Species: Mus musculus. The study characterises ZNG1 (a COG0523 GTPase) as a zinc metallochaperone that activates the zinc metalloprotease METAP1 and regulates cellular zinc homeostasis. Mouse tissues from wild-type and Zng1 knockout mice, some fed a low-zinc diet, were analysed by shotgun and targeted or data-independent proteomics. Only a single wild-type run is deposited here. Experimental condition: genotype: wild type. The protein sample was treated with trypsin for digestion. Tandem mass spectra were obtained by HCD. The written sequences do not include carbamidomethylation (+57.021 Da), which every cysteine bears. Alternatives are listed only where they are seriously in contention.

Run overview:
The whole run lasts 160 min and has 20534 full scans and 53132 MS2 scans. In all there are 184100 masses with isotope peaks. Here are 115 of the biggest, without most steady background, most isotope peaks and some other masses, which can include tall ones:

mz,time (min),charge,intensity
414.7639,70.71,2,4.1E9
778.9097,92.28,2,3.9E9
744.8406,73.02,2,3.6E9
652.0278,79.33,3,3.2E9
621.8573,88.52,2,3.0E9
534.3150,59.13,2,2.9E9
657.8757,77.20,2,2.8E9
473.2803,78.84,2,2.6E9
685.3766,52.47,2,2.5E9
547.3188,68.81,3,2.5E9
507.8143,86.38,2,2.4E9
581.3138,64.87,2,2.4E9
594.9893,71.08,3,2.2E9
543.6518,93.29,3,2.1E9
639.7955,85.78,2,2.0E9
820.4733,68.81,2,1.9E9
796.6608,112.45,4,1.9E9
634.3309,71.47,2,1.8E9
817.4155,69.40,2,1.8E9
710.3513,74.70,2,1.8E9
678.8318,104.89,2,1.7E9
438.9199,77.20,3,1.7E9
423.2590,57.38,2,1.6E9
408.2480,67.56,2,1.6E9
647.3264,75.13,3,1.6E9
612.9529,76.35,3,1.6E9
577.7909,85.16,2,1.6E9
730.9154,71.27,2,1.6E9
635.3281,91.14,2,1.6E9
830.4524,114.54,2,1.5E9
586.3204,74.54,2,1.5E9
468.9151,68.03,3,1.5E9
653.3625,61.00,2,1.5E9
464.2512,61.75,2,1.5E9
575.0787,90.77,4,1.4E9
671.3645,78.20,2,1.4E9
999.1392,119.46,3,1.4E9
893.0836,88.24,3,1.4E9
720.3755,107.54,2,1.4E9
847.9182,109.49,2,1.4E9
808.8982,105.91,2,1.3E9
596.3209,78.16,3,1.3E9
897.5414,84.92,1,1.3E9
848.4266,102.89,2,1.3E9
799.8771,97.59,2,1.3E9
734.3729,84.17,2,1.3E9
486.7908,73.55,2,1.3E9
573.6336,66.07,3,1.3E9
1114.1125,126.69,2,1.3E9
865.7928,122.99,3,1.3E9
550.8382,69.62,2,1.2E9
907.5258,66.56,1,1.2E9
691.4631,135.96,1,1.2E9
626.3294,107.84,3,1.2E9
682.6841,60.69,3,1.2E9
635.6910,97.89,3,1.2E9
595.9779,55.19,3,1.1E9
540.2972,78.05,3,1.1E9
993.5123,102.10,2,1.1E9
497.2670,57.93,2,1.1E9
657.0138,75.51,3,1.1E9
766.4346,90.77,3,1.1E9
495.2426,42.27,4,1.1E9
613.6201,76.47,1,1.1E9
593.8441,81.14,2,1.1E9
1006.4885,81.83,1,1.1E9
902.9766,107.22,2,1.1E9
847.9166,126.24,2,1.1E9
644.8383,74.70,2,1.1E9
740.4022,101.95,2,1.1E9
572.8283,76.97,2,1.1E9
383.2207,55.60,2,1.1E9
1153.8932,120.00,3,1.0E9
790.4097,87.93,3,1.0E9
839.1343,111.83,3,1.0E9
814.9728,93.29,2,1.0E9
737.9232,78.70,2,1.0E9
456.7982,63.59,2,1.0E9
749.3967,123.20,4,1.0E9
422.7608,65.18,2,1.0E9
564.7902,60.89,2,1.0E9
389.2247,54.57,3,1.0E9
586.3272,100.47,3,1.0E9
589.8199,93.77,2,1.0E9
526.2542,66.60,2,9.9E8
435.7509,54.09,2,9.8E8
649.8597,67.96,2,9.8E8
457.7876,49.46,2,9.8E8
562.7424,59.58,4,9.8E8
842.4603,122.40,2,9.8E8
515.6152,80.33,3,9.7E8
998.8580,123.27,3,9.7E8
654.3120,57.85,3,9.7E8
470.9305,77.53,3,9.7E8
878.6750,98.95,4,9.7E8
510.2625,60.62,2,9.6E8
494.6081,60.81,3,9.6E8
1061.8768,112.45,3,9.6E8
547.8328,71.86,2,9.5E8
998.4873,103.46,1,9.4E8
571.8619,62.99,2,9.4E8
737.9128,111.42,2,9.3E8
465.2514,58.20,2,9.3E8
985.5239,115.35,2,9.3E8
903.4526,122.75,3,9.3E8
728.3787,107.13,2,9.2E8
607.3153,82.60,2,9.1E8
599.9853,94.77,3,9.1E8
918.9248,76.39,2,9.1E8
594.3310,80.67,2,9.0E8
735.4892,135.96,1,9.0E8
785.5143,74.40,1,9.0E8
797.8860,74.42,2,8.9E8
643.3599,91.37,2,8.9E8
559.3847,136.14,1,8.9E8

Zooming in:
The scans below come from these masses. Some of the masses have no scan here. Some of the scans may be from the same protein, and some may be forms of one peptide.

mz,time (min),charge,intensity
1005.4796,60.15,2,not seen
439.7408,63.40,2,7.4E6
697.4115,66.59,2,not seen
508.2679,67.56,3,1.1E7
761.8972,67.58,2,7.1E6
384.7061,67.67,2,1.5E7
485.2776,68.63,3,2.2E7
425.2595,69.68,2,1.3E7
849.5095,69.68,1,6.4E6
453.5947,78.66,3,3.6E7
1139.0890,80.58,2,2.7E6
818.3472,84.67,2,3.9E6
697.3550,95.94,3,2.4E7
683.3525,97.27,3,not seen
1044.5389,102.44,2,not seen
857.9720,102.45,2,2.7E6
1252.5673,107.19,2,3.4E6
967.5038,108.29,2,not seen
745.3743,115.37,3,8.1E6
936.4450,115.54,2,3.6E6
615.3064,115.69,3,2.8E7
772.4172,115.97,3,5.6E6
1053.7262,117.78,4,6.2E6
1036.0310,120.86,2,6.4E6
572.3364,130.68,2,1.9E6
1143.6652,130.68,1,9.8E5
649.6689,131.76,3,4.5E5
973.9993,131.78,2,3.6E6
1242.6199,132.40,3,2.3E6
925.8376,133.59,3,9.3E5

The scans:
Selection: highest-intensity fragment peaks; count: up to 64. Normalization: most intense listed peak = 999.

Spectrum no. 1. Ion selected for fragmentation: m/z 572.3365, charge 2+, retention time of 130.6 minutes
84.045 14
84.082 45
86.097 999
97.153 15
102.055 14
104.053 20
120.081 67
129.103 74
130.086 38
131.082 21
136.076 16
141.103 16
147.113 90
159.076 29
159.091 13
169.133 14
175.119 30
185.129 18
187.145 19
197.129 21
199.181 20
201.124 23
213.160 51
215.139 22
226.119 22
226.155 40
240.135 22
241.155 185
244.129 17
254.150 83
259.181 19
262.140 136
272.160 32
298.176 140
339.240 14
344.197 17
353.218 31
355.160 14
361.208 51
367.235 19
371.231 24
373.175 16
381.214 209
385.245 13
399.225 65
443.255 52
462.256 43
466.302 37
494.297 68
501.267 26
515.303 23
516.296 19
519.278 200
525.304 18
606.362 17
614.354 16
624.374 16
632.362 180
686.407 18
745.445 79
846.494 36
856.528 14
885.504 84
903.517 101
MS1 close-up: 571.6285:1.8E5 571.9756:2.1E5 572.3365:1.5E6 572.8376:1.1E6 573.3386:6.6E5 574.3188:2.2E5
Suggested sequence: [Formyl]-VIGTLLGTVDK 0.85
Fragment assignments: 147.113: y1+; 262.140: y2+; 361.208: y3+; 462.256: y4+; 519.278: y5+; 632.362: y6+; 745.445: y7+; 846.494: y8+; 903.517: y9+; 241.155: b2+; 298.176: b3+; 399.225: b4+; 129.103: y1-H2O+; 130.086: y1-NH3+; 244.129: y2-H2O+; 501.267: y5-H2O+; 614.354: y6-H2O+; 885.504: y9-H2O+; 443.255: y9-H2O++; 381.214: b4-H2O+; 494.297: b5-H2O+; 213.160: a2+; 371.231: a4+; 131.082: int. GT-CO; 159.076: int. GT; 187.145: int. TL-CO; 197.129: int. TL-H2O; 201.124: int. TV; 215.139: int. TL; 254.150: int. IGT-H2O; 272.160: int. IGT; 373.175: int. GTVD; 385.245: int. IGTL; 84.082: immonium K-NH3; 86.097: immonium L/I

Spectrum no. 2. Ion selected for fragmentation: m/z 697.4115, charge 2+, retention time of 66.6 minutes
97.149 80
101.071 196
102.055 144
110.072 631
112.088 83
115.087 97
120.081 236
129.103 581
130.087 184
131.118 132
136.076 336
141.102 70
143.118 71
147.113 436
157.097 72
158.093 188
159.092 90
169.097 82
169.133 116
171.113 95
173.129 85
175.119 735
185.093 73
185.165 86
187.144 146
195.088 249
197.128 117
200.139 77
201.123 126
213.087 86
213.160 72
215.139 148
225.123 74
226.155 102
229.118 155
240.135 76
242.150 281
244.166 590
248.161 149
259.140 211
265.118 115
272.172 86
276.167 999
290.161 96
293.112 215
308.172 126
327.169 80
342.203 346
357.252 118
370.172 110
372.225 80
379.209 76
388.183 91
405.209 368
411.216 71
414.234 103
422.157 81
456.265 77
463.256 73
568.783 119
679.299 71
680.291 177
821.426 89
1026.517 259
Suggested sequence: HGLAVGANTIVLTK 0.90
Fragment assignments: 147.113: y1+; 248.161: y2+; 195.088: b2+; 308.172: b3+; 379.209: b4+; 821.426: b9+; 411.216: b9++; 129.103: y1-H2O+; 130.087: y1-NH3+; 290.161: b3-H2O+; 110.072: immonium H

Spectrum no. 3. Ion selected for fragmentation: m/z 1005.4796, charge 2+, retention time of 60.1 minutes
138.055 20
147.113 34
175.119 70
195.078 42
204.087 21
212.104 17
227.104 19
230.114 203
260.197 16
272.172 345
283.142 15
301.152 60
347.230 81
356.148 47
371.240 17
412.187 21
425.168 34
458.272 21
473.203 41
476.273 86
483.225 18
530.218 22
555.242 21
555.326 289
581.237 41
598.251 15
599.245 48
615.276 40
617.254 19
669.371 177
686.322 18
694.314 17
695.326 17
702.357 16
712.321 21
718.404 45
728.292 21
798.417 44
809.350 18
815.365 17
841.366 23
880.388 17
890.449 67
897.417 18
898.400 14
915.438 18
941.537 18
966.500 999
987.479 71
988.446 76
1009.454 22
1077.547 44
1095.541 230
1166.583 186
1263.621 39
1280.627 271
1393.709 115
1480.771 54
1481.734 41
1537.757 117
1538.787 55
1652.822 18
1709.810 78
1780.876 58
Suggested sequence: TQAGDGSLNAEPAENPSVPR 0.99
Fragment assignments: 175.119: y1+; 272.172: y2+; 371.240: y3+; 458.272: y4+; 555.326: y5+; 669.371: y6+; 798.417: y7+; 966.500: y9+; 1095.541: y10+; 1166.583: y11+; 1280.627: y12+; 1393.709: y13+; 1537.757: y15+; 1709.810: y17+; 230.114: b2+; 301.152: b3+; 473.203: b5+; 530.218: b6+; 617.254: b7+; 212.104: b2-H2O+; 283.142: b3-H2O+; 599.245: b7-H2O+; 712.321: b8-H2O+; 897.417: b10-H2O+; 898.400: b10-NH3+; 227.104: int. EP

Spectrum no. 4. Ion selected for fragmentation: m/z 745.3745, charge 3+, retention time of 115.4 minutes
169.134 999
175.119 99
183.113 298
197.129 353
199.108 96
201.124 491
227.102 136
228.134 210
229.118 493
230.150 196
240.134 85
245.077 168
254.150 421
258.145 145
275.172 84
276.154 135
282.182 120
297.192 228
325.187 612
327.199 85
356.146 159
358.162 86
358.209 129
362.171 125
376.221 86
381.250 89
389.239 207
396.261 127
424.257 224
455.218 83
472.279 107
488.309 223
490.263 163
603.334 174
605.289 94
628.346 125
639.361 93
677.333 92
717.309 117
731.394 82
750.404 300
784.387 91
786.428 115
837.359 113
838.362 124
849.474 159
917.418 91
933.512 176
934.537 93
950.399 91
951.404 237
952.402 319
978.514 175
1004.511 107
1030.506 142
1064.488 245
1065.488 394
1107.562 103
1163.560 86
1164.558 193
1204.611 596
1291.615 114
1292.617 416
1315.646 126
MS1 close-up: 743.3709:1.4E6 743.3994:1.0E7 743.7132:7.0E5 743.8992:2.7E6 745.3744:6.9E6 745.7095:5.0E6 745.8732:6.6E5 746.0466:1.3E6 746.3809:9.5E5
Suggested sequence: LDEDSLTKQPEEVFDVLEK 0.99
Fragment assignments: 276.154: y2+; 389.239: y3+; 488.309: y4+; 603.334: y5+; 750.404: y6+; 849.474: y7+; 978.514: y8+; 1107.562: y9+; 1204.611: y10+; 229.118: b2+; 358.162: b3+; 1030.506: b9+; 258.145: y2-H2O+; 1315.646: y11-NH3+; 201.124: a2+; 356.146: int. PEE; 358.209: int. TKQ; 362.171: int. VFD; 717.309: int. PEEVFD

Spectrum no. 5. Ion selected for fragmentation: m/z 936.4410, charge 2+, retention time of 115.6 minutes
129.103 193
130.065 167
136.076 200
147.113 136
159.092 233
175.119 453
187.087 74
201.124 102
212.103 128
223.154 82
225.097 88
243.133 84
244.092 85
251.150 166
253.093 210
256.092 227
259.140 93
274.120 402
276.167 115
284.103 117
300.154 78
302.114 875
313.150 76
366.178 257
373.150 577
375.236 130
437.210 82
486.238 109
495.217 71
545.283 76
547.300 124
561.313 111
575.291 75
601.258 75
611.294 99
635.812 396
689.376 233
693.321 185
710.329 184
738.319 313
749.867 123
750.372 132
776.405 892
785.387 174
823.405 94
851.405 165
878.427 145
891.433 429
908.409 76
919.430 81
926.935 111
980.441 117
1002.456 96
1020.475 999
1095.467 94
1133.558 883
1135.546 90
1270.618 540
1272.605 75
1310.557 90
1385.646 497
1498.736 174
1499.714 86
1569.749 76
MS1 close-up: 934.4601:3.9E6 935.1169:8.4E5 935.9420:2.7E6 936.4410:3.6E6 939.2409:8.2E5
Suggested sequence: DWALDHLEDSGAWVTR picked at isotope +1 0.99
Fragment assignments: 175.119: y1+; 276.167: y2+; 375.236: y3+; 561.313: y4+; 689.376: y6+; 776.405: y7+; 891.433: y8+; 1020.475: y9+; 1133.558: y10+; 1270.618: y11+; 635.812: y11++; 1385.646: y12+; 693.321: y12++; 1498.736: y13+; 749.867: y13++; 785.387: y14++; 878.427: y15++; 302.114: b2+; 373.150: b3+; 486.238: b4+; 601.258: b5+; 738.319: b6+; 851.405: b7+; 980.441: b8+; 1095.467: b9+; 1310.557: b12+; 259.140: y2-NH3+; 437.210: y8-H2O++; 1002.456: y9-H2O+; 284.103: b2-H2O+; 274.120: a2+; 710.329: a6+; 823.405: a7+; 926.935: precursor-H2O++; 201.124: int. VT; 223.154: int. HL-CO; 225.097: int. DH-CO; 243.133: int. LE; 251.150: int. HL; 253.093: int. DH; 300.154: int. ALD; 366.178: int. LDH; 495.217: int. DHLE; 159.092: immonium W; 750.372: y13++ 13C

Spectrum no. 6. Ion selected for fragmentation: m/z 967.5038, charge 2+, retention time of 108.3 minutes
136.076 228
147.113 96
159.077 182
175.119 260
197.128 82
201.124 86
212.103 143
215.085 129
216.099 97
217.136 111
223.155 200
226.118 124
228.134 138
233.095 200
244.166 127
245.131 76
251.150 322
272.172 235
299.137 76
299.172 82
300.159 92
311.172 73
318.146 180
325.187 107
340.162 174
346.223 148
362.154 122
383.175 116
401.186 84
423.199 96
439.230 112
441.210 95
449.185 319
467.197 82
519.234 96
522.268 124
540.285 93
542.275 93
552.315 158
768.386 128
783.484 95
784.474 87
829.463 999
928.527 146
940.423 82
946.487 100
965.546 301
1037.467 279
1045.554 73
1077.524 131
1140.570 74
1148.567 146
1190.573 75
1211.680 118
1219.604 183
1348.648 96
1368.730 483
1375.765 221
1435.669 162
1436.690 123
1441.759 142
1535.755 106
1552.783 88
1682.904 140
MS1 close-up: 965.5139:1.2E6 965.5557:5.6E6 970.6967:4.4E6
Suggested sequence: MTFSVPNQTVPQVNIMK 0.90
Fragment assignments: 147.113: y1+; 829.463: y7+; 928.527: y8+; 1368.730: y12+; 233.095: b2+; 467.197: b4+; 215.085: b2-H2O+; 362.154: b3-H2O+; 449.185: b4-H2O+; 311.172: int. VPN; 325.187: int. VPQ; 340.162: int. PNQ; 439.230: int. VPNQ; 441.210: int. PNQT; 552.315: int. PQVNI

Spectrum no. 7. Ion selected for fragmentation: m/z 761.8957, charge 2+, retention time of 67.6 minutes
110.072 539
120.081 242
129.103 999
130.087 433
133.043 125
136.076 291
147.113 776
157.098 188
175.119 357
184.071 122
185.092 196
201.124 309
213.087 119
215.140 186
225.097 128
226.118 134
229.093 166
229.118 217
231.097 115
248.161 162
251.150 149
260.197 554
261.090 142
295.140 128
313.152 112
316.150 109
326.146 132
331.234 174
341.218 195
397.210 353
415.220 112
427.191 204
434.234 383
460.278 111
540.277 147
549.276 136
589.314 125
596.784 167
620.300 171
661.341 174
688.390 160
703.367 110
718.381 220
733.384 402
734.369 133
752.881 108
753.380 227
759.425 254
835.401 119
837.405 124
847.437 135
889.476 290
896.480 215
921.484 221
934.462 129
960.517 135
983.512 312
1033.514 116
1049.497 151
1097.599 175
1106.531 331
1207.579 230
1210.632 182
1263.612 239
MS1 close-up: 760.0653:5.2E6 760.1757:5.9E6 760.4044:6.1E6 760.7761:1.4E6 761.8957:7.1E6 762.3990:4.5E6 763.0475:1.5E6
Suggested sequence: SPQNLSHAVEEALK 0.99
Fragment assignments: 147.113: y1+; 260.197: y2+; 331.234: y3+; 460.278: y4+; 589.314: y5+; 688.390: y6+; 759.425: y7+; 896.480: y8+; 983.512: y9+; 1210.632: y11+; 718.381: y13++; 185.092: b2+; 313.152: b3+; 427.191: b4+; 540.277: b5+; 835.401: b8+; 934.462: b9+; 596.784: b11++; 1263.612: b12+; 129.103: y1-H2O+; 130.087: y1-NH3+; 661.341: y12-NH3++; 295.140: b3-H2O+; 157.098: a2+; 752.881: precursor-H2O++; 753.380: precursor-NH3++; 201.124: int. LS; 225.097: int. SH; 226.118: int. PQ; 229.118: int. VE; 110.072: immonium H
Likely also present: SDLTGCGVLADGTTR (2+, m/z 761.86): 175.119: y1+; 316.150: b3+; 434.234: y4+; 620.300: y6+; 733.384: y7+; 889.476: y9+; 1106.531: y11+; 1207.579: y12+

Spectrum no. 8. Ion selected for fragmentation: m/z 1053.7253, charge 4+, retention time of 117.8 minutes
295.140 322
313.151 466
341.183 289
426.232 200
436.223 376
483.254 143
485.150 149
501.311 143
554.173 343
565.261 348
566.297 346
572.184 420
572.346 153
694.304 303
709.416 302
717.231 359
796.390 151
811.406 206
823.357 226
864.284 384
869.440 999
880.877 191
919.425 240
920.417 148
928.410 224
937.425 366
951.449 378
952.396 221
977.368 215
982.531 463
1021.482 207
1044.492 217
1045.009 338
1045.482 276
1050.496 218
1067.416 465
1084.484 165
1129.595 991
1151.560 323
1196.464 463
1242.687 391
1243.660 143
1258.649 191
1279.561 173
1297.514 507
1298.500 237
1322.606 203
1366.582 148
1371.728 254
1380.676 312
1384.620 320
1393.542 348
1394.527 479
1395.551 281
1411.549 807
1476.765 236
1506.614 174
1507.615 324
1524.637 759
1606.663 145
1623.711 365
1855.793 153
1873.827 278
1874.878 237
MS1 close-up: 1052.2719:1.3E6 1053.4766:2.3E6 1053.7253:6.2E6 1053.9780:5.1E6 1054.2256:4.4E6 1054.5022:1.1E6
Suggested sequence: VASTMSGGANTMIEHGDTLPSQLGTMVINTEDEEEEGTMK picked at isotope +1 0.85
Fragment assignments: 436.223: y4+; 565.261: y5+; 694.304: y6+; 823.357: y7+; 952.396: y8+; 1067.416: y9+; 1196.464: y10+; 1297.514: y11+; 1411.549: y12+; 1524.637: y13+; 1623.711: y14+; 1855.793: y16+; 928.410: y16++; 880.877: b18++; 1873.827: b19+; 937.425: b19++; 1393.542: y12-H2O+; 1394.527: y12-NH3+; 1506.614: y13-H2O+; 1507.615: y13-NH3+; 1606.663: y14-NH3+; 341.183: b4-H2O+; 1084.484: b22-H2O++; 295.140: int. PSQ-H2O; 313.151: int. PSQ; 426.232: int. LPSQ; 483.254: int. PSQLG

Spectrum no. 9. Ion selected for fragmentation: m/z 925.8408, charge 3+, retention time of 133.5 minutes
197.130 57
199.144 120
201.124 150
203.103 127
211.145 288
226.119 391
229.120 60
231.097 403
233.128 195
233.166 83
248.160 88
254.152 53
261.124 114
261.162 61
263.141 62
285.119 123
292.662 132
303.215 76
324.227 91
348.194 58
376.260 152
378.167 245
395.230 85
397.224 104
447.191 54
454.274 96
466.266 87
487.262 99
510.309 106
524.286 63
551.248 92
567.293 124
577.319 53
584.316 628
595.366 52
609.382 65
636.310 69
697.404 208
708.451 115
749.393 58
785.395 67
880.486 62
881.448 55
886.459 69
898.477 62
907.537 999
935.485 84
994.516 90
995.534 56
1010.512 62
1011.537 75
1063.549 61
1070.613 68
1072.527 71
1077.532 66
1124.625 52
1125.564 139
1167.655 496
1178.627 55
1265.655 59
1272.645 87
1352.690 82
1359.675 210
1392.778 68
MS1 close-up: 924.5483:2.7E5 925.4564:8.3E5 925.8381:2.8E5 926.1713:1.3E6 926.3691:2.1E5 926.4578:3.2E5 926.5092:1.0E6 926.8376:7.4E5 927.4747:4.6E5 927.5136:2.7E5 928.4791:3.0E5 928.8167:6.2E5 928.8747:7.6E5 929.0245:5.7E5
Suggested sequence: VVLPLWLNFDGEPQPYPILPPGTGR 0.90
Fragment assignments: 487.262: y5+; 584.316: y6+; 292.662: y6++; 697.404: y7+; 907.537: y9+; 454.274: y9++; 1070.613: y10+; 1167.655: y11+; 1392.778: y13+; 199.144: b2+; 708.451: b6+; 567.293: y6-NH3+; 324.227: int. LPL; 397.224: int. PLW; 510.309: int. LPLW

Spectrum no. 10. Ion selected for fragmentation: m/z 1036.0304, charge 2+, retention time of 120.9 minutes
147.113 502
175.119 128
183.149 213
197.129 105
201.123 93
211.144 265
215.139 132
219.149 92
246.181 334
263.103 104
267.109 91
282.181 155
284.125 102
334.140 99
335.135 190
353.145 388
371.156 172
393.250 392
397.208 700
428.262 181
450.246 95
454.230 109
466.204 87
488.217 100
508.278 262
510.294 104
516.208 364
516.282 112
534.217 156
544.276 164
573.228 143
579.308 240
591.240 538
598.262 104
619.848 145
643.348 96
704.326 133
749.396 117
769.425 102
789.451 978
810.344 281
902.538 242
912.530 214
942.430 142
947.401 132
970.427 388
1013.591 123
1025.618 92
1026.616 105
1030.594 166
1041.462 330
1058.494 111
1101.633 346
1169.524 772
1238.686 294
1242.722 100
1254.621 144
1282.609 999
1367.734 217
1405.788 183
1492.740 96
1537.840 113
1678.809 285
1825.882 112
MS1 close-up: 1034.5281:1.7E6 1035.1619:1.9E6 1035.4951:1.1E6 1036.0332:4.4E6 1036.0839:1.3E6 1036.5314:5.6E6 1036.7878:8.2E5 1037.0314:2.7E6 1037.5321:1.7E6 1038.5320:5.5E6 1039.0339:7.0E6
Suggested sequence: [Gln->pyro-Glu]-QATSYGIEHAQLPLADFVK 0.99
Fragment assignments: 147.113: y1+; 246.181: y2+; 393.250: y3+; 508.278: y4+; 789.451: y7+; 902.538: y8+; 1030.594: y9+; 1101.633: y10+; 1238.686: y11+; 619.848: y11++; 1367.734: y12+; 1537.840: y14+; 769.425: y14++; 284.125: b3+; 371.156: b4+; 534.217: b5+; 591.240: b6+; 704.326: b7+; 970.427: b9+; 1041.462: b10+; 1169.524: b11+; 1282.609: b12+; 1492.740: b14+; 1678.809: b16+; 1825.882: b17+; 353.145: b4-H2O+; 516.208: b5-H2O+; 573.228: b6-H2O+; 942.430: a9+; 1254.621: a12+; 183.149: int. LP-CO; 211.144: int. LP; 263.103: int. DF; 267.109: int. EH; 282.181: int. PLA; 334.140: int. ADF; 397.208: int. PLAD; 450.246: int. HAQL; 466.204: int. EHAQ; 544.276: int. PLADF; 643.348: int. PLADFV

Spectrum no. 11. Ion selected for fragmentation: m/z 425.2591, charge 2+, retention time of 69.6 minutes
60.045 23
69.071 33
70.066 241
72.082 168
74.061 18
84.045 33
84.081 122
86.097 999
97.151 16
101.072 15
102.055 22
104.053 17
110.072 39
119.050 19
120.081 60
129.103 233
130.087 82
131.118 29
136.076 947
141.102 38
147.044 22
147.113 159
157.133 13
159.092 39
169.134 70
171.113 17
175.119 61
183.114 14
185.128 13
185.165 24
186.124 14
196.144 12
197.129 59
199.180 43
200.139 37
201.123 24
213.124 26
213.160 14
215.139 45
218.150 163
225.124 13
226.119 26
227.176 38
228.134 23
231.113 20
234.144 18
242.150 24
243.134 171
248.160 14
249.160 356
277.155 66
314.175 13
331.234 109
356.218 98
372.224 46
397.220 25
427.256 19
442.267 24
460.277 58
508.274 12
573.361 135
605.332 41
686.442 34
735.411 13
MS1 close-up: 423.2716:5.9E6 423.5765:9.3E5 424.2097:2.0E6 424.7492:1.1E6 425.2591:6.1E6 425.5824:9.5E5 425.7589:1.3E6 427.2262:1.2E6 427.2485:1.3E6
Suggested sequence: YLIEIAK 0.99
Fragment assignments: 147.113: y1+; 218.150: y2+; 331.234: y3+; 460.277: y4+; 573.361: y5+; 686.442: y6+; 277.155: b2+; 129.103: y1-H2O+; 130.087: y1-NH3+; 200.139: y2-H2O+; 201.123: y2-NH3+; 442.267: y4-H2O+; 372.224: b3-H2O+; 249.160: a2+; 157.133: int. IA-CO; 185.128: int. IA; 199.180: int. LI-CO; 215.139: int. IE-CO; 225.124: int. IE-H2O; 227.176: int. LI; 243.134: int. IE; 356.218: int. LIE; 427.256: int. IEIA; 84.045: immonium E-H2O; 84.081: immonium K-NH3; 86.097: immonium L/I; 102.055: immonium E; 136.076: immonium Y

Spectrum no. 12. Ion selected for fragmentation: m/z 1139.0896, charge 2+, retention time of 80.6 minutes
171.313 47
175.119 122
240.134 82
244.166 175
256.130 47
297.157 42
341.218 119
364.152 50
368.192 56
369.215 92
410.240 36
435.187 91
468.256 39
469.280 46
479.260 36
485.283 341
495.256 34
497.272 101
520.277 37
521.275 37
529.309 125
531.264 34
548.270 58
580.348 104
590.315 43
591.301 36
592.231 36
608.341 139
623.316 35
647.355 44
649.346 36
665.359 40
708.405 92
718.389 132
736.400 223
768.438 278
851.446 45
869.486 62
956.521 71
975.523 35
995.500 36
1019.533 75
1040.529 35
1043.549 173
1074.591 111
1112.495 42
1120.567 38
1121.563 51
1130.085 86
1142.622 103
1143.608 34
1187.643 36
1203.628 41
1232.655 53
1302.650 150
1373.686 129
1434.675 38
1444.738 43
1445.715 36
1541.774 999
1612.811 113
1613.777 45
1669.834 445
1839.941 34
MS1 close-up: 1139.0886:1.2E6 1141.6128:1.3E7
Suggested sequence: [Gln->pyro-Glu]-QKPTGIGAPAACVSSTPSVPAAAR 0.99
Fragment assignments: 175.119: y1+; 485.283: y5+; 768.438: y8+; 869.486: y9+; 956.521: y10+; 1043.549: y11+; 1142.622: y12+; 1302.650: y13+; 1373.686: y14+; 1541.774: y16+; 1612.811: y17+; 1669.834: y18+; 1839.941: y20+; 1019.533: y22++; 240.134: b2+; 495.256: b5+; 608.341: b6+; 665.359: b7+; 736.400: b8+; 975.523: b11+; 468.256: y5-NH3+; 647.355: b7-H2O+; 718.389: b8-H2O+; 580.348: a6+; 708.405: a8+; 1130.085: precursor-H2O++; 256.130: int. PTG; 297.157: int. GAPA; 369.215: int. PTGI; 497.272: int. PTGIGA

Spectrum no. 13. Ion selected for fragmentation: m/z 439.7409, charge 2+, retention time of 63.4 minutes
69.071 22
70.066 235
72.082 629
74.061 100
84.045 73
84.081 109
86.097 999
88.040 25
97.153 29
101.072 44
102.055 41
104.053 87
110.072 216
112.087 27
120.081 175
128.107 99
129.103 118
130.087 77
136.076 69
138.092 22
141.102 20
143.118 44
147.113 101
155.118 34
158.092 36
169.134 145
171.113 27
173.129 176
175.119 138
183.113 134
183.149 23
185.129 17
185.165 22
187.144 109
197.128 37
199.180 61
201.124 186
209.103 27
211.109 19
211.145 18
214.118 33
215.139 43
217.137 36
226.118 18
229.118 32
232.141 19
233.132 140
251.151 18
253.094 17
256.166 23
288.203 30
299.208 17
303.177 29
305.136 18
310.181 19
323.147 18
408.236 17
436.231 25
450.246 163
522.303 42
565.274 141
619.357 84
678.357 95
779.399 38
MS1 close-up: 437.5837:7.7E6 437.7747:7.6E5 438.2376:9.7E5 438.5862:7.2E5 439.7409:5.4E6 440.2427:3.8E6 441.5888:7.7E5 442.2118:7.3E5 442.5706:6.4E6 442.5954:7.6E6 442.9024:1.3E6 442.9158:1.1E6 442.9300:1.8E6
Suggested sequence: VTIDFAGR 0.99
Fragment assignments: 175.119: y1+; 232.141: y2+; 303.177: y3+; 450.246: y4+; 565.274: y5+; 678.357: y6+; 779.399: y7+; 201.124: b2+; 158.092: y1-NH3+; 183.113: b2-H2O+; 173.129: a2+; 187.144: int. TI-CO; 197.128: int. TI-H2O; 215.139: int. TI; 229.118: int. ID; 72.082: immonium V; 74.061: immonium T; 86.097: immonium L/I; 88.040: immonium D; 112.087: immonium R-NH3; 120.081: immonium F

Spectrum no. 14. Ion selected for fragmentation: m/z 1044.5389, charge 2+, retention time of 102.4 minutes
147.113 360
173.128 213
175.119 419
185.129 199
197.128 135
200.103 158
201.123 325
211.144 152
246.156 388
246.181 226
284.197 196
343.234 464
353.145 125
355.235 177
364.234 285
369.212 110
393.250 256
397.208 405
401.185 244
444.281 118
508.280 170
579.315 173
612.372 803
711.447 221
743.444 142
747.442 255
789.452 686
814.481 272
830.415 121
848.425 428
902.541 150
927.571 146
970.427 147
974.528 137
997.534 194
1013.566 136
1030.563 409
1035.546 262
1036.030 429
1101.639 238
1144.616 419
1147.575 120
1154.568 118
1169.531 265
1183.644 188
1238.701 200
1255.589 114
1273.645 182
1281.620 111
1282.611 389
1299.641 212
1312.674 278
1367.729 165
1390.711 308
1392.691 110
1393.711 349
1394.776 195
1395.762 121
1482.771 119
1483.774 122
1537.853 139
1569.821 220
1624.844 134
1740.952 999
Compared with scan 10, the neutral mass is about 17.02 Da heavier. Recurring here: that scan's y3+, y4+, y7+, y8+, y10+, y11+, y12+ and y14+. Shifted by that mass: that scan's b12+ to 1299.641.
Suggested sequence: QATSYGIEHAQLPLADFVK 0.99
Fragment assignments: 147.113: y1+; 246.181: y2+; 393.250: y3+; 508.280: y4+; 579.315: y5+; 789.452: y7+; 902.541: y8+; 1101.639: y10+; 1238.701: y11+; 1367.729: y12+; 1537.853: y14+; 200.103: b2+; 1299.641: b12+; 848.425: b16++; 1013.566: y9-NH3+; 970.427: b9-NH3+; 1169.531: b11-NH3+; 1281.620: b12-H2O+; 1282.611: b12-NH3+; 1035.546: precursor-H2O++; 1036.030: precursor-NH3++; 397.208: int. PLAD

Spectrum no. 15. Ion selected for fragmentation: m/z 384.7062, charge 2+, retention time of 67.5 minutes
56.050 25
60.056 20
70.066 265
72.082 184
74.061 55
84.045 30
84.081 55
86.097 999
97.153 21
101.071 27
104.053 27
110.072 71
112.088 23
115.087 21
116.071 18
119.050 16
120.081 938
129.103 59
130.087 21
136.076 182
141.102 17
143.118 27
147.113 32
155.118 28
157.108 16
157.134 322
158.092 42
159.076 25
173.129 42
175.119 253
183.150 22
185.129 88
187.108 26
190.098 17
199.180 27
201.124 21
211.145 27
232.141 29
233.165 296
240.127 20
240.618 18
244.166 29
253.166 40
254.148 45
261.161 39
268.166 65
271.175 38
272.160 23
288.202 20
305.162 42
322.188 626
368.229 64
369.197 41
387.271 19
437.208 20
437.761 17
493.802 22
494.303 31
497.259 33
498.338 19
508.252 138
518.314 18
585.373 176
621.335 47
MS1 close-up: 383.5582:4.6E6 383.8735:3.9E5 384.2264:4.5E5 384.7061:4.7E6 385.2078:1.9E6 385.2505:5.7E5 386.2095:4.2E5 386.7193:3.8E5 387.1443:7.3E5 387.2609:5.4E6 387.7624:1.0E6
Suggested sequence: TGLQHGR 0.50
Fragment assignments: 175.119: y1+; 232.141: y2+; 369.197: y3+; 497.259: y4+; 159.076: b2+; 272.160: b3+; 157.108: y1-H2O+; 158.092: y1-NH3+; 240.618: y4-NH3++; 254.148: b3-H2O+; 74.061: a1+; 244.166: a3+; 84.045: immonium Q-NH3; 86.097: immonium L/I; 101.071: immonium Q; 110.072: immonium H; 112.088: immonium R-NH3

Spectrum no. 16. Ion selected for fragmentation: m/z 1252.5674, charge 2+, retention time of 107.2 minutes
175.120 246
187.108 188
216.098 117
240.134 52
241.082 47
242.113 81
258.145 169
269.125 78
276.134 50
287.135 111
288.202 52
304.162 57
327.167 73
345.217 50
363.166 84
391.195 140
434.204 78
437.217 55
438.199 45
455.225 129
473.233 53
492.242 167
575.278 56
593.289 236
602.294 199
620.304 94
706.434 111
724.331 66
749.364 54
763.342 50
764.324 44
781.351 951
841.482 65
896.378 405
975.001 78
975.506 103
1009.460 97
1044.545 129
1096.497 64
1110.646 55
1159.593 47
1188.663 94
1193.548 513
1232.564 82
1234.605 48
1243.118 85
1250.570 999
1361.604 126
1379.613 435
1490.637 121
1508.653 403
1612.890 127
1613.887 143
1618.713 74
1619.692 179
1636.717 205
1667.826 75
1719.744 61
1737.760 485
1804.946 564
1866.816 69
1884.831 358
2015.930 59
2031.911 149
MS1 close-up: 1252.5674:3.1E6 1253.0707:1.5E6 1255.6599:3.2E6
Suggested sequence: SVASQFFTQEEGPSIDGMTTSER 0.99
Fragment assignments: 175.120: y1+; 304.162: y2+; 391.195: y3+; 492.242: y4+; 593.289: y5+; 724.331: y6+; 781.351: y7+; 896.378: y8+; 1009.460: y9+; 1096.497: y10+; 1193.548: y11+; 1250.570: y12+; 1379.613: y13+; 1508.653: y14+; 1636.717: y15+; 1737.760: y16+; 1884.831: y17+; 2031.911: y18+; 187.108: b2+; 258.145: b3+; 473.233: b5+; 620.304: b6+; 287.135: y2-NH3+; 575.278: y5-H2O+; 763.342: y7-H2O+; 764.324: y7-NH3+; 1232.564: y12-H2O+; 1361.604: y13-H2O+; 1490.637: y14-H2O+; 1618.713: y15-H2O+; 1619.692: y15-NH3+; 1719.744: y16-H2O+; 1866.816: y17-H2O+; 240.134: b3-H2O+; 327.167: b4-H2O+; 455.225: b5-H2O+; 602.294: b6-H2O+; 749.364: b7-H2O+; 216.098: int. SQ; 242.113: int. GPS; 276.134: int. QF; 363.166: int. SQF; 434.204: int. ASQF

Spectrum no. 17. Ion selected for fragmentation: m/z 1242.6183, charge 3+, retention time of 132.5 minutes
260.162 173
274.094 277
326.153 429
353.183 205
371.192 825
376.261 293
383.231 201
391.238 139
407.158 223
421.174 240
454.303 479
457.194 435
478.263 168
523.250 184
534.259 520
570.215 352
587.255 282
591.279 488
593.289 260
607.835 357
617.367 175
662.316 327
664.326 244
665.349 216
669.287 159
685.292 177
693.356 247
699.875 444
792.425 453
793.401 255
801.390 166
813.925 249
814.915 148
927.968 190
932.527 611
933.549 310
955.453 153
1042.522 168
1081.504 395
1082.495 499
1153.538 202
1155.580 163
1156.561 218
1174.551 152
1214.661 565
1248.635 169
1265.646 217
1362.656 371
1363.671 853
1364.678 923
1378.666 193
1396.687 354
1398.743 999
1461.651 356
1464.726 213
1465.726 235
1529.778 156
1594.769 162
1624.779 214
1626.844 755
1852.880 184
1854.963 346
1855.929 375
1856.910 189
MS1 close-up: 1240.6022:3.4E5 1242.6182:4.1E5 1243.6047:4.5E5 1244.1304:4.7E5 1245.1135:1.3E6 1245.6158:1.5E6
Suggested sequence: GGGGGFTAPVGGPDGIVPMPM[Oxidation]PMPMPSPNAPFAYPLPK picked at isotope +3 0.55; alternatively GGGGGFTAPVGGPDGIVPM[Oxidation]PMPMPMPSPNAPFAYPLPK picked at isotope +3 0.25; alternatively GGGGGFTAPVGGPDGIVPMPMPM[Oxidation]PMPSPNAPFAYPLPK picked at isotope +3 0.05
The peaks do not settle the modification site.
Fragment assignments under the best match: 454.303: y4+; 617.367: y5+; 932.527: y8+; 1214.661: y11+; 607.835: y11++; 1398.743: y13+; 699.875: y13++; 1529.778: y14+; 1626.844: y15+; 813.925: y15++; 927.968: y17++; 801.390: b10+; 1396.687: b17+; 1624.779: b19+; 587.255: b8-H2O+; 1378.666: b17-H2O+; 326.153: int. PMP; 457.194: int. PMPM; 523.250: int. PVGGPD

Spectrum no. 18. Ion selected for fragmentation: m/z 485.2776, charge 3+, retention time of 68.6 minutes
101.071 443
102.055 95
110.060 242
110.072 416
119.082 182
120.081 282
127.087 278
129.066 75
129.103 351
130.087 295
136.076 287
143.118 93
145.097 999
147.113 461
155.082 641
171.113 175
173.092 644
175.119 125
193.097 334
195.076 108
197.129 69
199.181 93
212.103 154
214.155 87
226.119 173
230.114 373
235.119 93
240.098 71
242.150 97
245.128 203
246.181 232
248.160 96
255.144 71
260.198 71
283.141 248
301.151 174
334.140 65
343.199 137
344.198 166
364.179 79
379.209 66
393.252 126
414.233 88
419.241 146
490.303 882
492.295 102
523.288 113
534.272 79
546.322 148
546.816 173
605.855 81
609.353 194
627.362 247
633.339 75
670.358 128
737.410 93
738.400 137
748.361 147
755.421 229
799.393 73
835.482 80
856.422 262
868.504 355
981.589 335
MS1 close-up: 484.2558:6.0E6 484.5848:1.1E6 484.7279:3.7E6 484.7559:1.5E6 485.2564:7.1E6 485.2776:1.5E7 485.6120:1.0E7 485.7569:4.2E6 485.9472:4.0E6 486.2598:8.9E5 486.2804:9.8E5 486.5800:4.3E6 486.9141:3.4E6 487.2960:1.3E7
Suggested sequence: ATATQLLQHPFVK 0.99
Fragment assignments: 147.113: y1+; 246.181: y2+; 393.252: y3+; 197.129: y3++; 490.303: y4+; 627.362: y5+; 755.421: y6+; 868.504: y7+; 981.589: y8+; 605.855: y10++; 173.092: b2+; 129.103: y1-H2O+; 130.087: y1-NH3+; 738.400: y6-NH3+; 546.816: y9-NH3++; 155.082: b2-H2O+; 226.119: b3-H2O+; 145.097: a2+; 212.103: int. TQ-H2O; 214.155: int. QL-CO; 230.114: int. TQ; 235.119: int. HP; 242.150: int. QL; 245.128: int. PF; 283.141: int. ATQ-H2O; 301.151: int. ATQ; 343.199: int. TQL; 344.198: int. PFV; 379.209: int. LQH; 414.233: int. ATQL; 492.295: int. LLQH; 101.071: immonium Q; 110.072: immonium H; 120.081: immonium F
Likely also present: GYDVDFPR (2+, m/z 484.73): 175.119: y1+; 419.241: y3+; 534.272: y4+; 633.339: y5+; 748.361: y6+

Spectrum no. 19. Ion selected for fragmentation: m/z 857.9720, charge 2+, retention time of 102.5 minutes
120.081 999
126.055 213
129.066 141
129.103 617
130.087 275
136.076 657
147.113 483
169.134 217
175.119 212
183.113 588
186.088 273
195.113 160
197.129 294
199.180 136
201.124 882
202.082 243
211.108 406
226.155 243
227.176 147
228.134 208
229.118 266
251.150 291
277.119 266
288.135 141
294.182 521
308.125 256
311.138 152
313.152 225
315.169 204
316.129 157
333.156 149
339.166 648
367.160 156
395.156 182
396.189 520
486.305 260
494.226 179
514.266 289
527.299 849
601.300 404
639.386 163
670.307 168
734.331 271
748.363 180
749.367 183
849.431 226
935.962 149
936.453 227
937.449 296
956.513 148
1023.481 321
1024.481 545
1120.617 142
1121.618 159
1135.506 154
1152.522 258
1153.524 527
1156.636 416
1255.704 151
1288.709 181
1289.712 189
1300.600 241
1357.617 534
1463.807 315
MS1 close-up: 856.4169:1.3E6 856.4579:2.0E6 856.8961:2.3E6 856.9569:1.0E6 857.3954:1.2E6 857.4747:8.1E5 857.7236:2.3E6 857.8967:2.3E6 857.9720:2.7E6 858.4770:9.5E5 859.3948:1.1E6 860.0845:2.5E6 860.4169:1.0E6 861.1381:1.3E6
Suggested sequence: STLSAVSLNNLEPITR 0.85; alternatively SLTSAVSLNNLEPITR 0.05
The order of two neighbouring residues is in doubt.
Fragment assignments under the best match: 175.119: y1+; 486.305: y4+; 956.513: y8+; 1156.636: y10+; 1255.704: y11+

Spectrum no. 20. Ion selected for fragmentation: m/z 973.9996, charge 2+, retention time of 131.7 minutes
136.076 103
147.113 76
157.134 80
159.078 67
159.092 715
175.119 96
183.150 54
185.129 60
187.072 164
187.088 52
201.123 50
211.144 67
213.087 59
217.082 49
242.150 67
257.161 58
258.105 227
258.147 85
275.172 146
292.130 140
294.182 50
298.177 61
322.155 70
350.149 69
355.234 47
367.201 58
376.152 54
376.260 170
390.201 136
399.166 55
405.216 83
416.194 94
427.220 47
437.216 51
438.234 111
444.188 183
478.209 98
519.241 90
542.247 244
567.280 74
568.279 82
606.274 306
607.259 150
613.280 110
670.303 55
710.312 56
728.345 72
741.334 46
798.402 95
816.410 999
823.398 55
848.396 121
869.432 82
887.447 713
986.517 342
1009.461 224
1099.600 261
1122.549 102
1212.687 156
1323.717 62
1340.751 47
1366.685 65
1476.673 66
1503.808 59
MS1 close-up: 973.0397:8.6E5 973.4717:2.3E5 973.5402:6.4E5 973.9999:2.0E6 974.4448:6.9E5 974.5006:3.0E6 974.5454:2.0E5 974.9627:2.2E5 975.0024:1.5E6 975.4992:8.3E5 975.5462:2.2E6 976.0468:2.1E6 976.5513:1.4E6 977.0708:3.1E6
Suggested sequence: DAAWYQLLVAPLSEDQK 0.99
Fragment assignments: 147.113: y1+; 275.172: y2+; 390.201: y3+; 519.241: y4+; 606.274: y5+; 816.410: y7+; 887.447: y8+; 986.517: y9+; 1099.600: y10+; 1212.687: y11+; 1340.751: y12+; 1503.808: y13+; 187.072: b2+; 444.188: b4+; 848.396: b7+; 257.161: y2-H2O+; 258.147: y2-NH3+; 798.402: y7-H2O+; 869.432: y8-H2O+; 1323.717: b12-H2O+; 159.078: a2+; 416.194: a4+; 183.150: int. PL-CO; 201.123: int. LS; 211.144: int. PL; 217.082: int. SE; 242.150: int. QL; 292.130: int. YQ; 298.177: int. PLS; 322.155: int. WY-CO; 350.149: int. WY; 355.234: int. QLL; 405.216: int. YQL; 427.220: int. PLSE; 478.209: int. WYQ; 542.247: int. PLSED; 670.303: int. PLSEDQ; 136.076: immonium Y; 159.092: immonium W

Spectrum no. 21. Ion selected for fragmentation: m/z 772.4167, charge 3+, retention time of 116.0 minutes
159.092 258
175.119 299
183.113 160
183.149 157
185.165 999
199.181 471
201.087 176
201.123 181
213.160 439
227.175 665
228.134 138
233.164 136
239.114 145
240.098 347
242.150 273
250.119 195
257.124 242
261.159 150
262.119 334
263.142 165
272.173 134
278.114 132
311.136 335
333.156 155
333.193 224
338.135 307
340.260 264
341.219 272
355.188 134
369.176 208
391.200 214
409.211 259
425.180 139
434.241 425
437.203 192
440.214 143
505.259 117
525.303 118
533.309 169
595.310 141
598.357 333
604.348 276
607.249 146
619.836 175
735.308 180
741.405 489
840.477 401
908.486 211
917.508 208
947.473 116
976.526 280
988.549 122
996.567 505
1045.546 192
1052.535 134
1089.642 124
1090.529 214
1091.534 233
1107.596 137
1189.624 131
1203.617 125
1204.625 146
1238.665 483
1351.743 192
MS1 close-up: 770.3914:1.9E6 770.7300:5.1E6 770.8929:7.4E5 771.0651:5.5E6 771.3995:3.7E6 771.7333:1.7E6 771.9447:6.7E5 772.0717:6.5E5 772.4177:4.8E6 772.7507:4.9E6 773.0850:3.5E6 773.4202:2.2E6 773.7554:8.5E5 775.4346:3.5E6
Suggested sequence: VLQQAFNYLNQGVVHAVTWK 0.99
Fragment assignments: 333.193: y2+; 434.241: y3+; 533.309: y4+; 604.348: y5+; 741.405: y6+; 840.477: y7+; 996.567: y9+; 1238.665: y11+; 619.836: y11++; 1351.743: y12+; 213.160: b2+; 341.219: b3+; 1107.596: y10-NH3+; 947.473: b8-NH3+; 185.165: a2+; 333.156: int. AFN; 391.200: int. NYL; 425.180: int. FNY; 159.092: immonium W

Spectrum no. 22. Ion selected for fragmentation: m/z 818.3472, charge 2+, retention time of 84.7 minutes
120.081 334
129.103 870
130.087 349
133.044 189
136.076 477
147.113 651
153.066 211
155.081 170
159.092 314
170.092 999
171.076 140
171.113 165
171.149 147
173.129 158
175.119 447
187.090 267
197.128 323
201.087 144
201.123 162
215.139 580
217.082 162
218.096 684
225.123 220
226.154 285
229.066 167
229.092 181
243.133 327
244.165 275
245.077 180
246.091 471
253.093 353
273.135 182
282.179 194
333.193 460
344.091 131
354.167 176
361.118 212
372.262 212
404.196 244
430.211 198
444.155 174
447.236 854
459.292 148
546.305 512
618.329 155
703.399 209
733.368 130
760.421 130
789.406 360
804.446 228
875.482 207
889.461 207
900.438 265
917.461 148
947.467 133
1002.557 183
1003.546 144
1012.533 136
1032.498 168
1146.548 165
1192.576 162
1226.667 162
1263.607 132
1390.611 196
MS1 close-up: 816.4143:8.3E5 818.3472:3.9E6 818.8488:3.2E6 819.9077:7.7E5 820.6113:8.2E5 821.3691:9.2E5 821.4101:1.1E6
Suggested sequence: NMDENDQGWVNWK 0.99
Fragment assignments: 147.113: y1+; 333.193: y2+; 447.236: y3+; 546.305: y4+; 789.406: y6+; 917.461: y7+; 1032.498: y8+; 1390.611: y11+; 246.091: b2+; 361.118: b3+; 129.103: y1-H2O+; 130.087: y1-NH3+; 430.211: y3-NH3+; 900.438: y7-NH3+; 229.066: b2-NH3+; 344.091: b3-NH3+; 218.096: a2+; 159.092: immonium W

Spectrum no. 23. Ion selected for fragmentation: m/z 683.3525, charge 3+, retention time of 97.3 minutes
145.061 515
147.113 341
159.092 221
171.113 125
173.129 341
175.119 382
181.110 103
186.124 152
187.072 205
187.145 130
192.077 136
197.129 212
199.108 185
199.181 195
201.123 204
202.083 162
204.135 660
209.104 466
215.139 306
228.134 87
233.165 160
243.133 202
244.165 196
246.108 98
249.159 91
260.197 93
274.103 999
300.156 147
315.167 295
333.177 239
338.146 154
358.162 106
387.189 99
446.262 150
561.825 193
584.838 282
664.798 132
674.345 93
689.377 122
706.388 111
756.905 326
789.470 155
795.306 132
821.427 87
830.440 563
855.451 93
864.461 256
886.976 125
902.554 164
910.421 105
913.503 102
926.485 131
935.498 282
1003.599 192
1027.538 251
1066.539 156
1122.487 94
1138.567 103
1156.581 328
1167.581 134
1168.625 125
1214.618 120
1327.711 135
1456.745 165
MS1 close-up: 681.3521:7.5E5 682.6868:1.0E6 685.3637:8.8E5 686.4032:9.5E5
Suggested sequence: SGEIFTQDVRPEQLLEGK picked at isotope +2 0.90
Fragment assignments: 147.113: y1+; 204.135: y2+; 333.177: y3+; 446.262: y4+; 913.503: y8+; 584.838: y10++; 706.388: y12++; 756.905: y13++; 830.440: y14++; 886.976: y15++; 145.061: b2+; 274.103: b3+; 387.189: b4+; 186.124: y2-H2O+; 315.167: y3-H2O+; 821.427: y14-H2O++; 246.108: a3+; 300.156: int. GEI

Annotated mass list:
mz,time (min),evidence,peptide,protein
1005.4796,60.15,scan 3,TQAGDGSLNAEPAENPSVPR,Tonsl
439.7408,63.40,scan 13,VTIDFAGR,Trip4
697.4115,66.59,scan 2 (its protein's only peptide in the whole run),HGLAVGANTIVLTK,Cnnm4 (rests on one peptide)
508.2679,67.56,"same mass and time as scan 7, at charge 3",SPQNLSHAVEEALK,Sympk
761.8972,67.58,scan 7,SPQNLSHAVEEALK,Sympk
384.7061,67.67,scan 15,TGLQHGR (uncertain),"Eif3f, if the peptide is right"
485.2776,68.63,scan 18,ATATQLLQHPFVK,Stk4
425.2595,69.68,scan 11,YLIEIAK,Ist1
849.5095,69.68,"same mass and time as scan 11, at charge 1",YLIEIAK,Ist1
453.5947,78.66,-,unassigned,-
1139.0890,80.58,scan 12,[Gln->pyro-Glu]-QKPTGIGAPAACVSSTPSVPAAAR,Sympk
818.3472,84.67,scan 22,NMDENDQGWVNWK,Trmt10a
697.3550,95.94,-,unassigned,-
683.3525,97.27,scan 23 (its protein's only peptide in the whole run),SGEIFTQDVRPEQLLEGK picked at isotope +2,Caskin2 (rests on one peptide)
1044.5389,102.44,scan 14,QATSYGIEHAQLPLADFVK,Trmt10a
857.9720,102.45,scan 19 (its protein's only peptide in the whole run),STLSAVSLNNLEPITR,Ubxn2a (rests on one peptide)
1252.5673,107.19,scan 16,SVASQFFTQEEGPSIDGMTTSER,Sympk
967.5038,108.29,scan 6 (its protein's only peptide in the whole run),MTFSVPNQTVPQVNIMK,Ocrl (rests on one peptide)
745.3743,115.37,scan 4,LDEDSLTKQPEEVFDVLEK,Stk4
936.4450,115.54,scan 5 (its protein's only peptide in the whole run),DWALDHLEDSGAWVTR picked at isotope +1,Actr5 (rests on one peptide)
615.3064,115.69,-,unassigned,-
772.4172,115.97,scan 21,VLQQAFNYLNQGVVHAVTWK,Ipo8
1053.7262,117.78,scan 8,VASTMSGGANTMIEHGDTLPSQLGTMVINTEDEEEEGTMK picked at isotope +1,Stk4
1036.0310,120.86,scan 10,[Gln->pyro-Glu]-QATSYGIEHAQLPLADFVK,Trmt10a
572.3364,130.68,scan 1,[Formyl]-VIGTLLGTVDK,Eif3f
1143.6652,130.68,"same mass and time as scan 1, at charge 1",[Formyl]-VIGTLLGTVDK,Eif3f
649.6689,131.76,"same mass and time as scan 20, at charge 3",DAAWYQLLVAPLSEDQK,Ipo8
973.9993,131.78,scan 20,DAAWYQLLVAPLSEDQK,Ipo8
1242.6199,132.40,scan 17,GGGGGFTAPVGGPDGIVPMPM[Oxidation]PMPMPSPNAPFAYPLPK picked at isotope +3 (site uncertain),Ist1
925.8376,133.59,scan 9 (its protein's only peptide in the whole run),VVLPLWLNFDGEPQPYPILPPGTGR,Vhl (rests on one peptide)

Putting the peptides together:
- Scans 4, 8 and 18: 3 peptides of Serine/threonine-protein kinase 4 (Stk4, Q9JI11). These scans cover residues 17-35, 270-282 and 343-382 of its 487 residues.
- Scans 7, 12 and 16: 3 peptides of Symplekin (Sympk, Q80X82). These scans cover residues 13-35, 1173-1196 and 1260-1273 of its 1288 residues.
- Scans 10, 14 and 22: 2 peptides of tRNA methyltransferase 10 homolog A (Trmt10a, Q8C1Z8). These scans cover residues 152-164 and 220-238 of its 328 residues.
- Scans 11 and 17: 2 peptides of IST1 homolog (Ist1, Q9CX00). These scans cover residues 165-171 and 212-249 of its 362 residues.
- Scans 20 and 21: 2 peptides of Importin-8 (Ipo8, Q7TMY7). These scans cover residues 322-341 and 971-987 of its 1010 residues.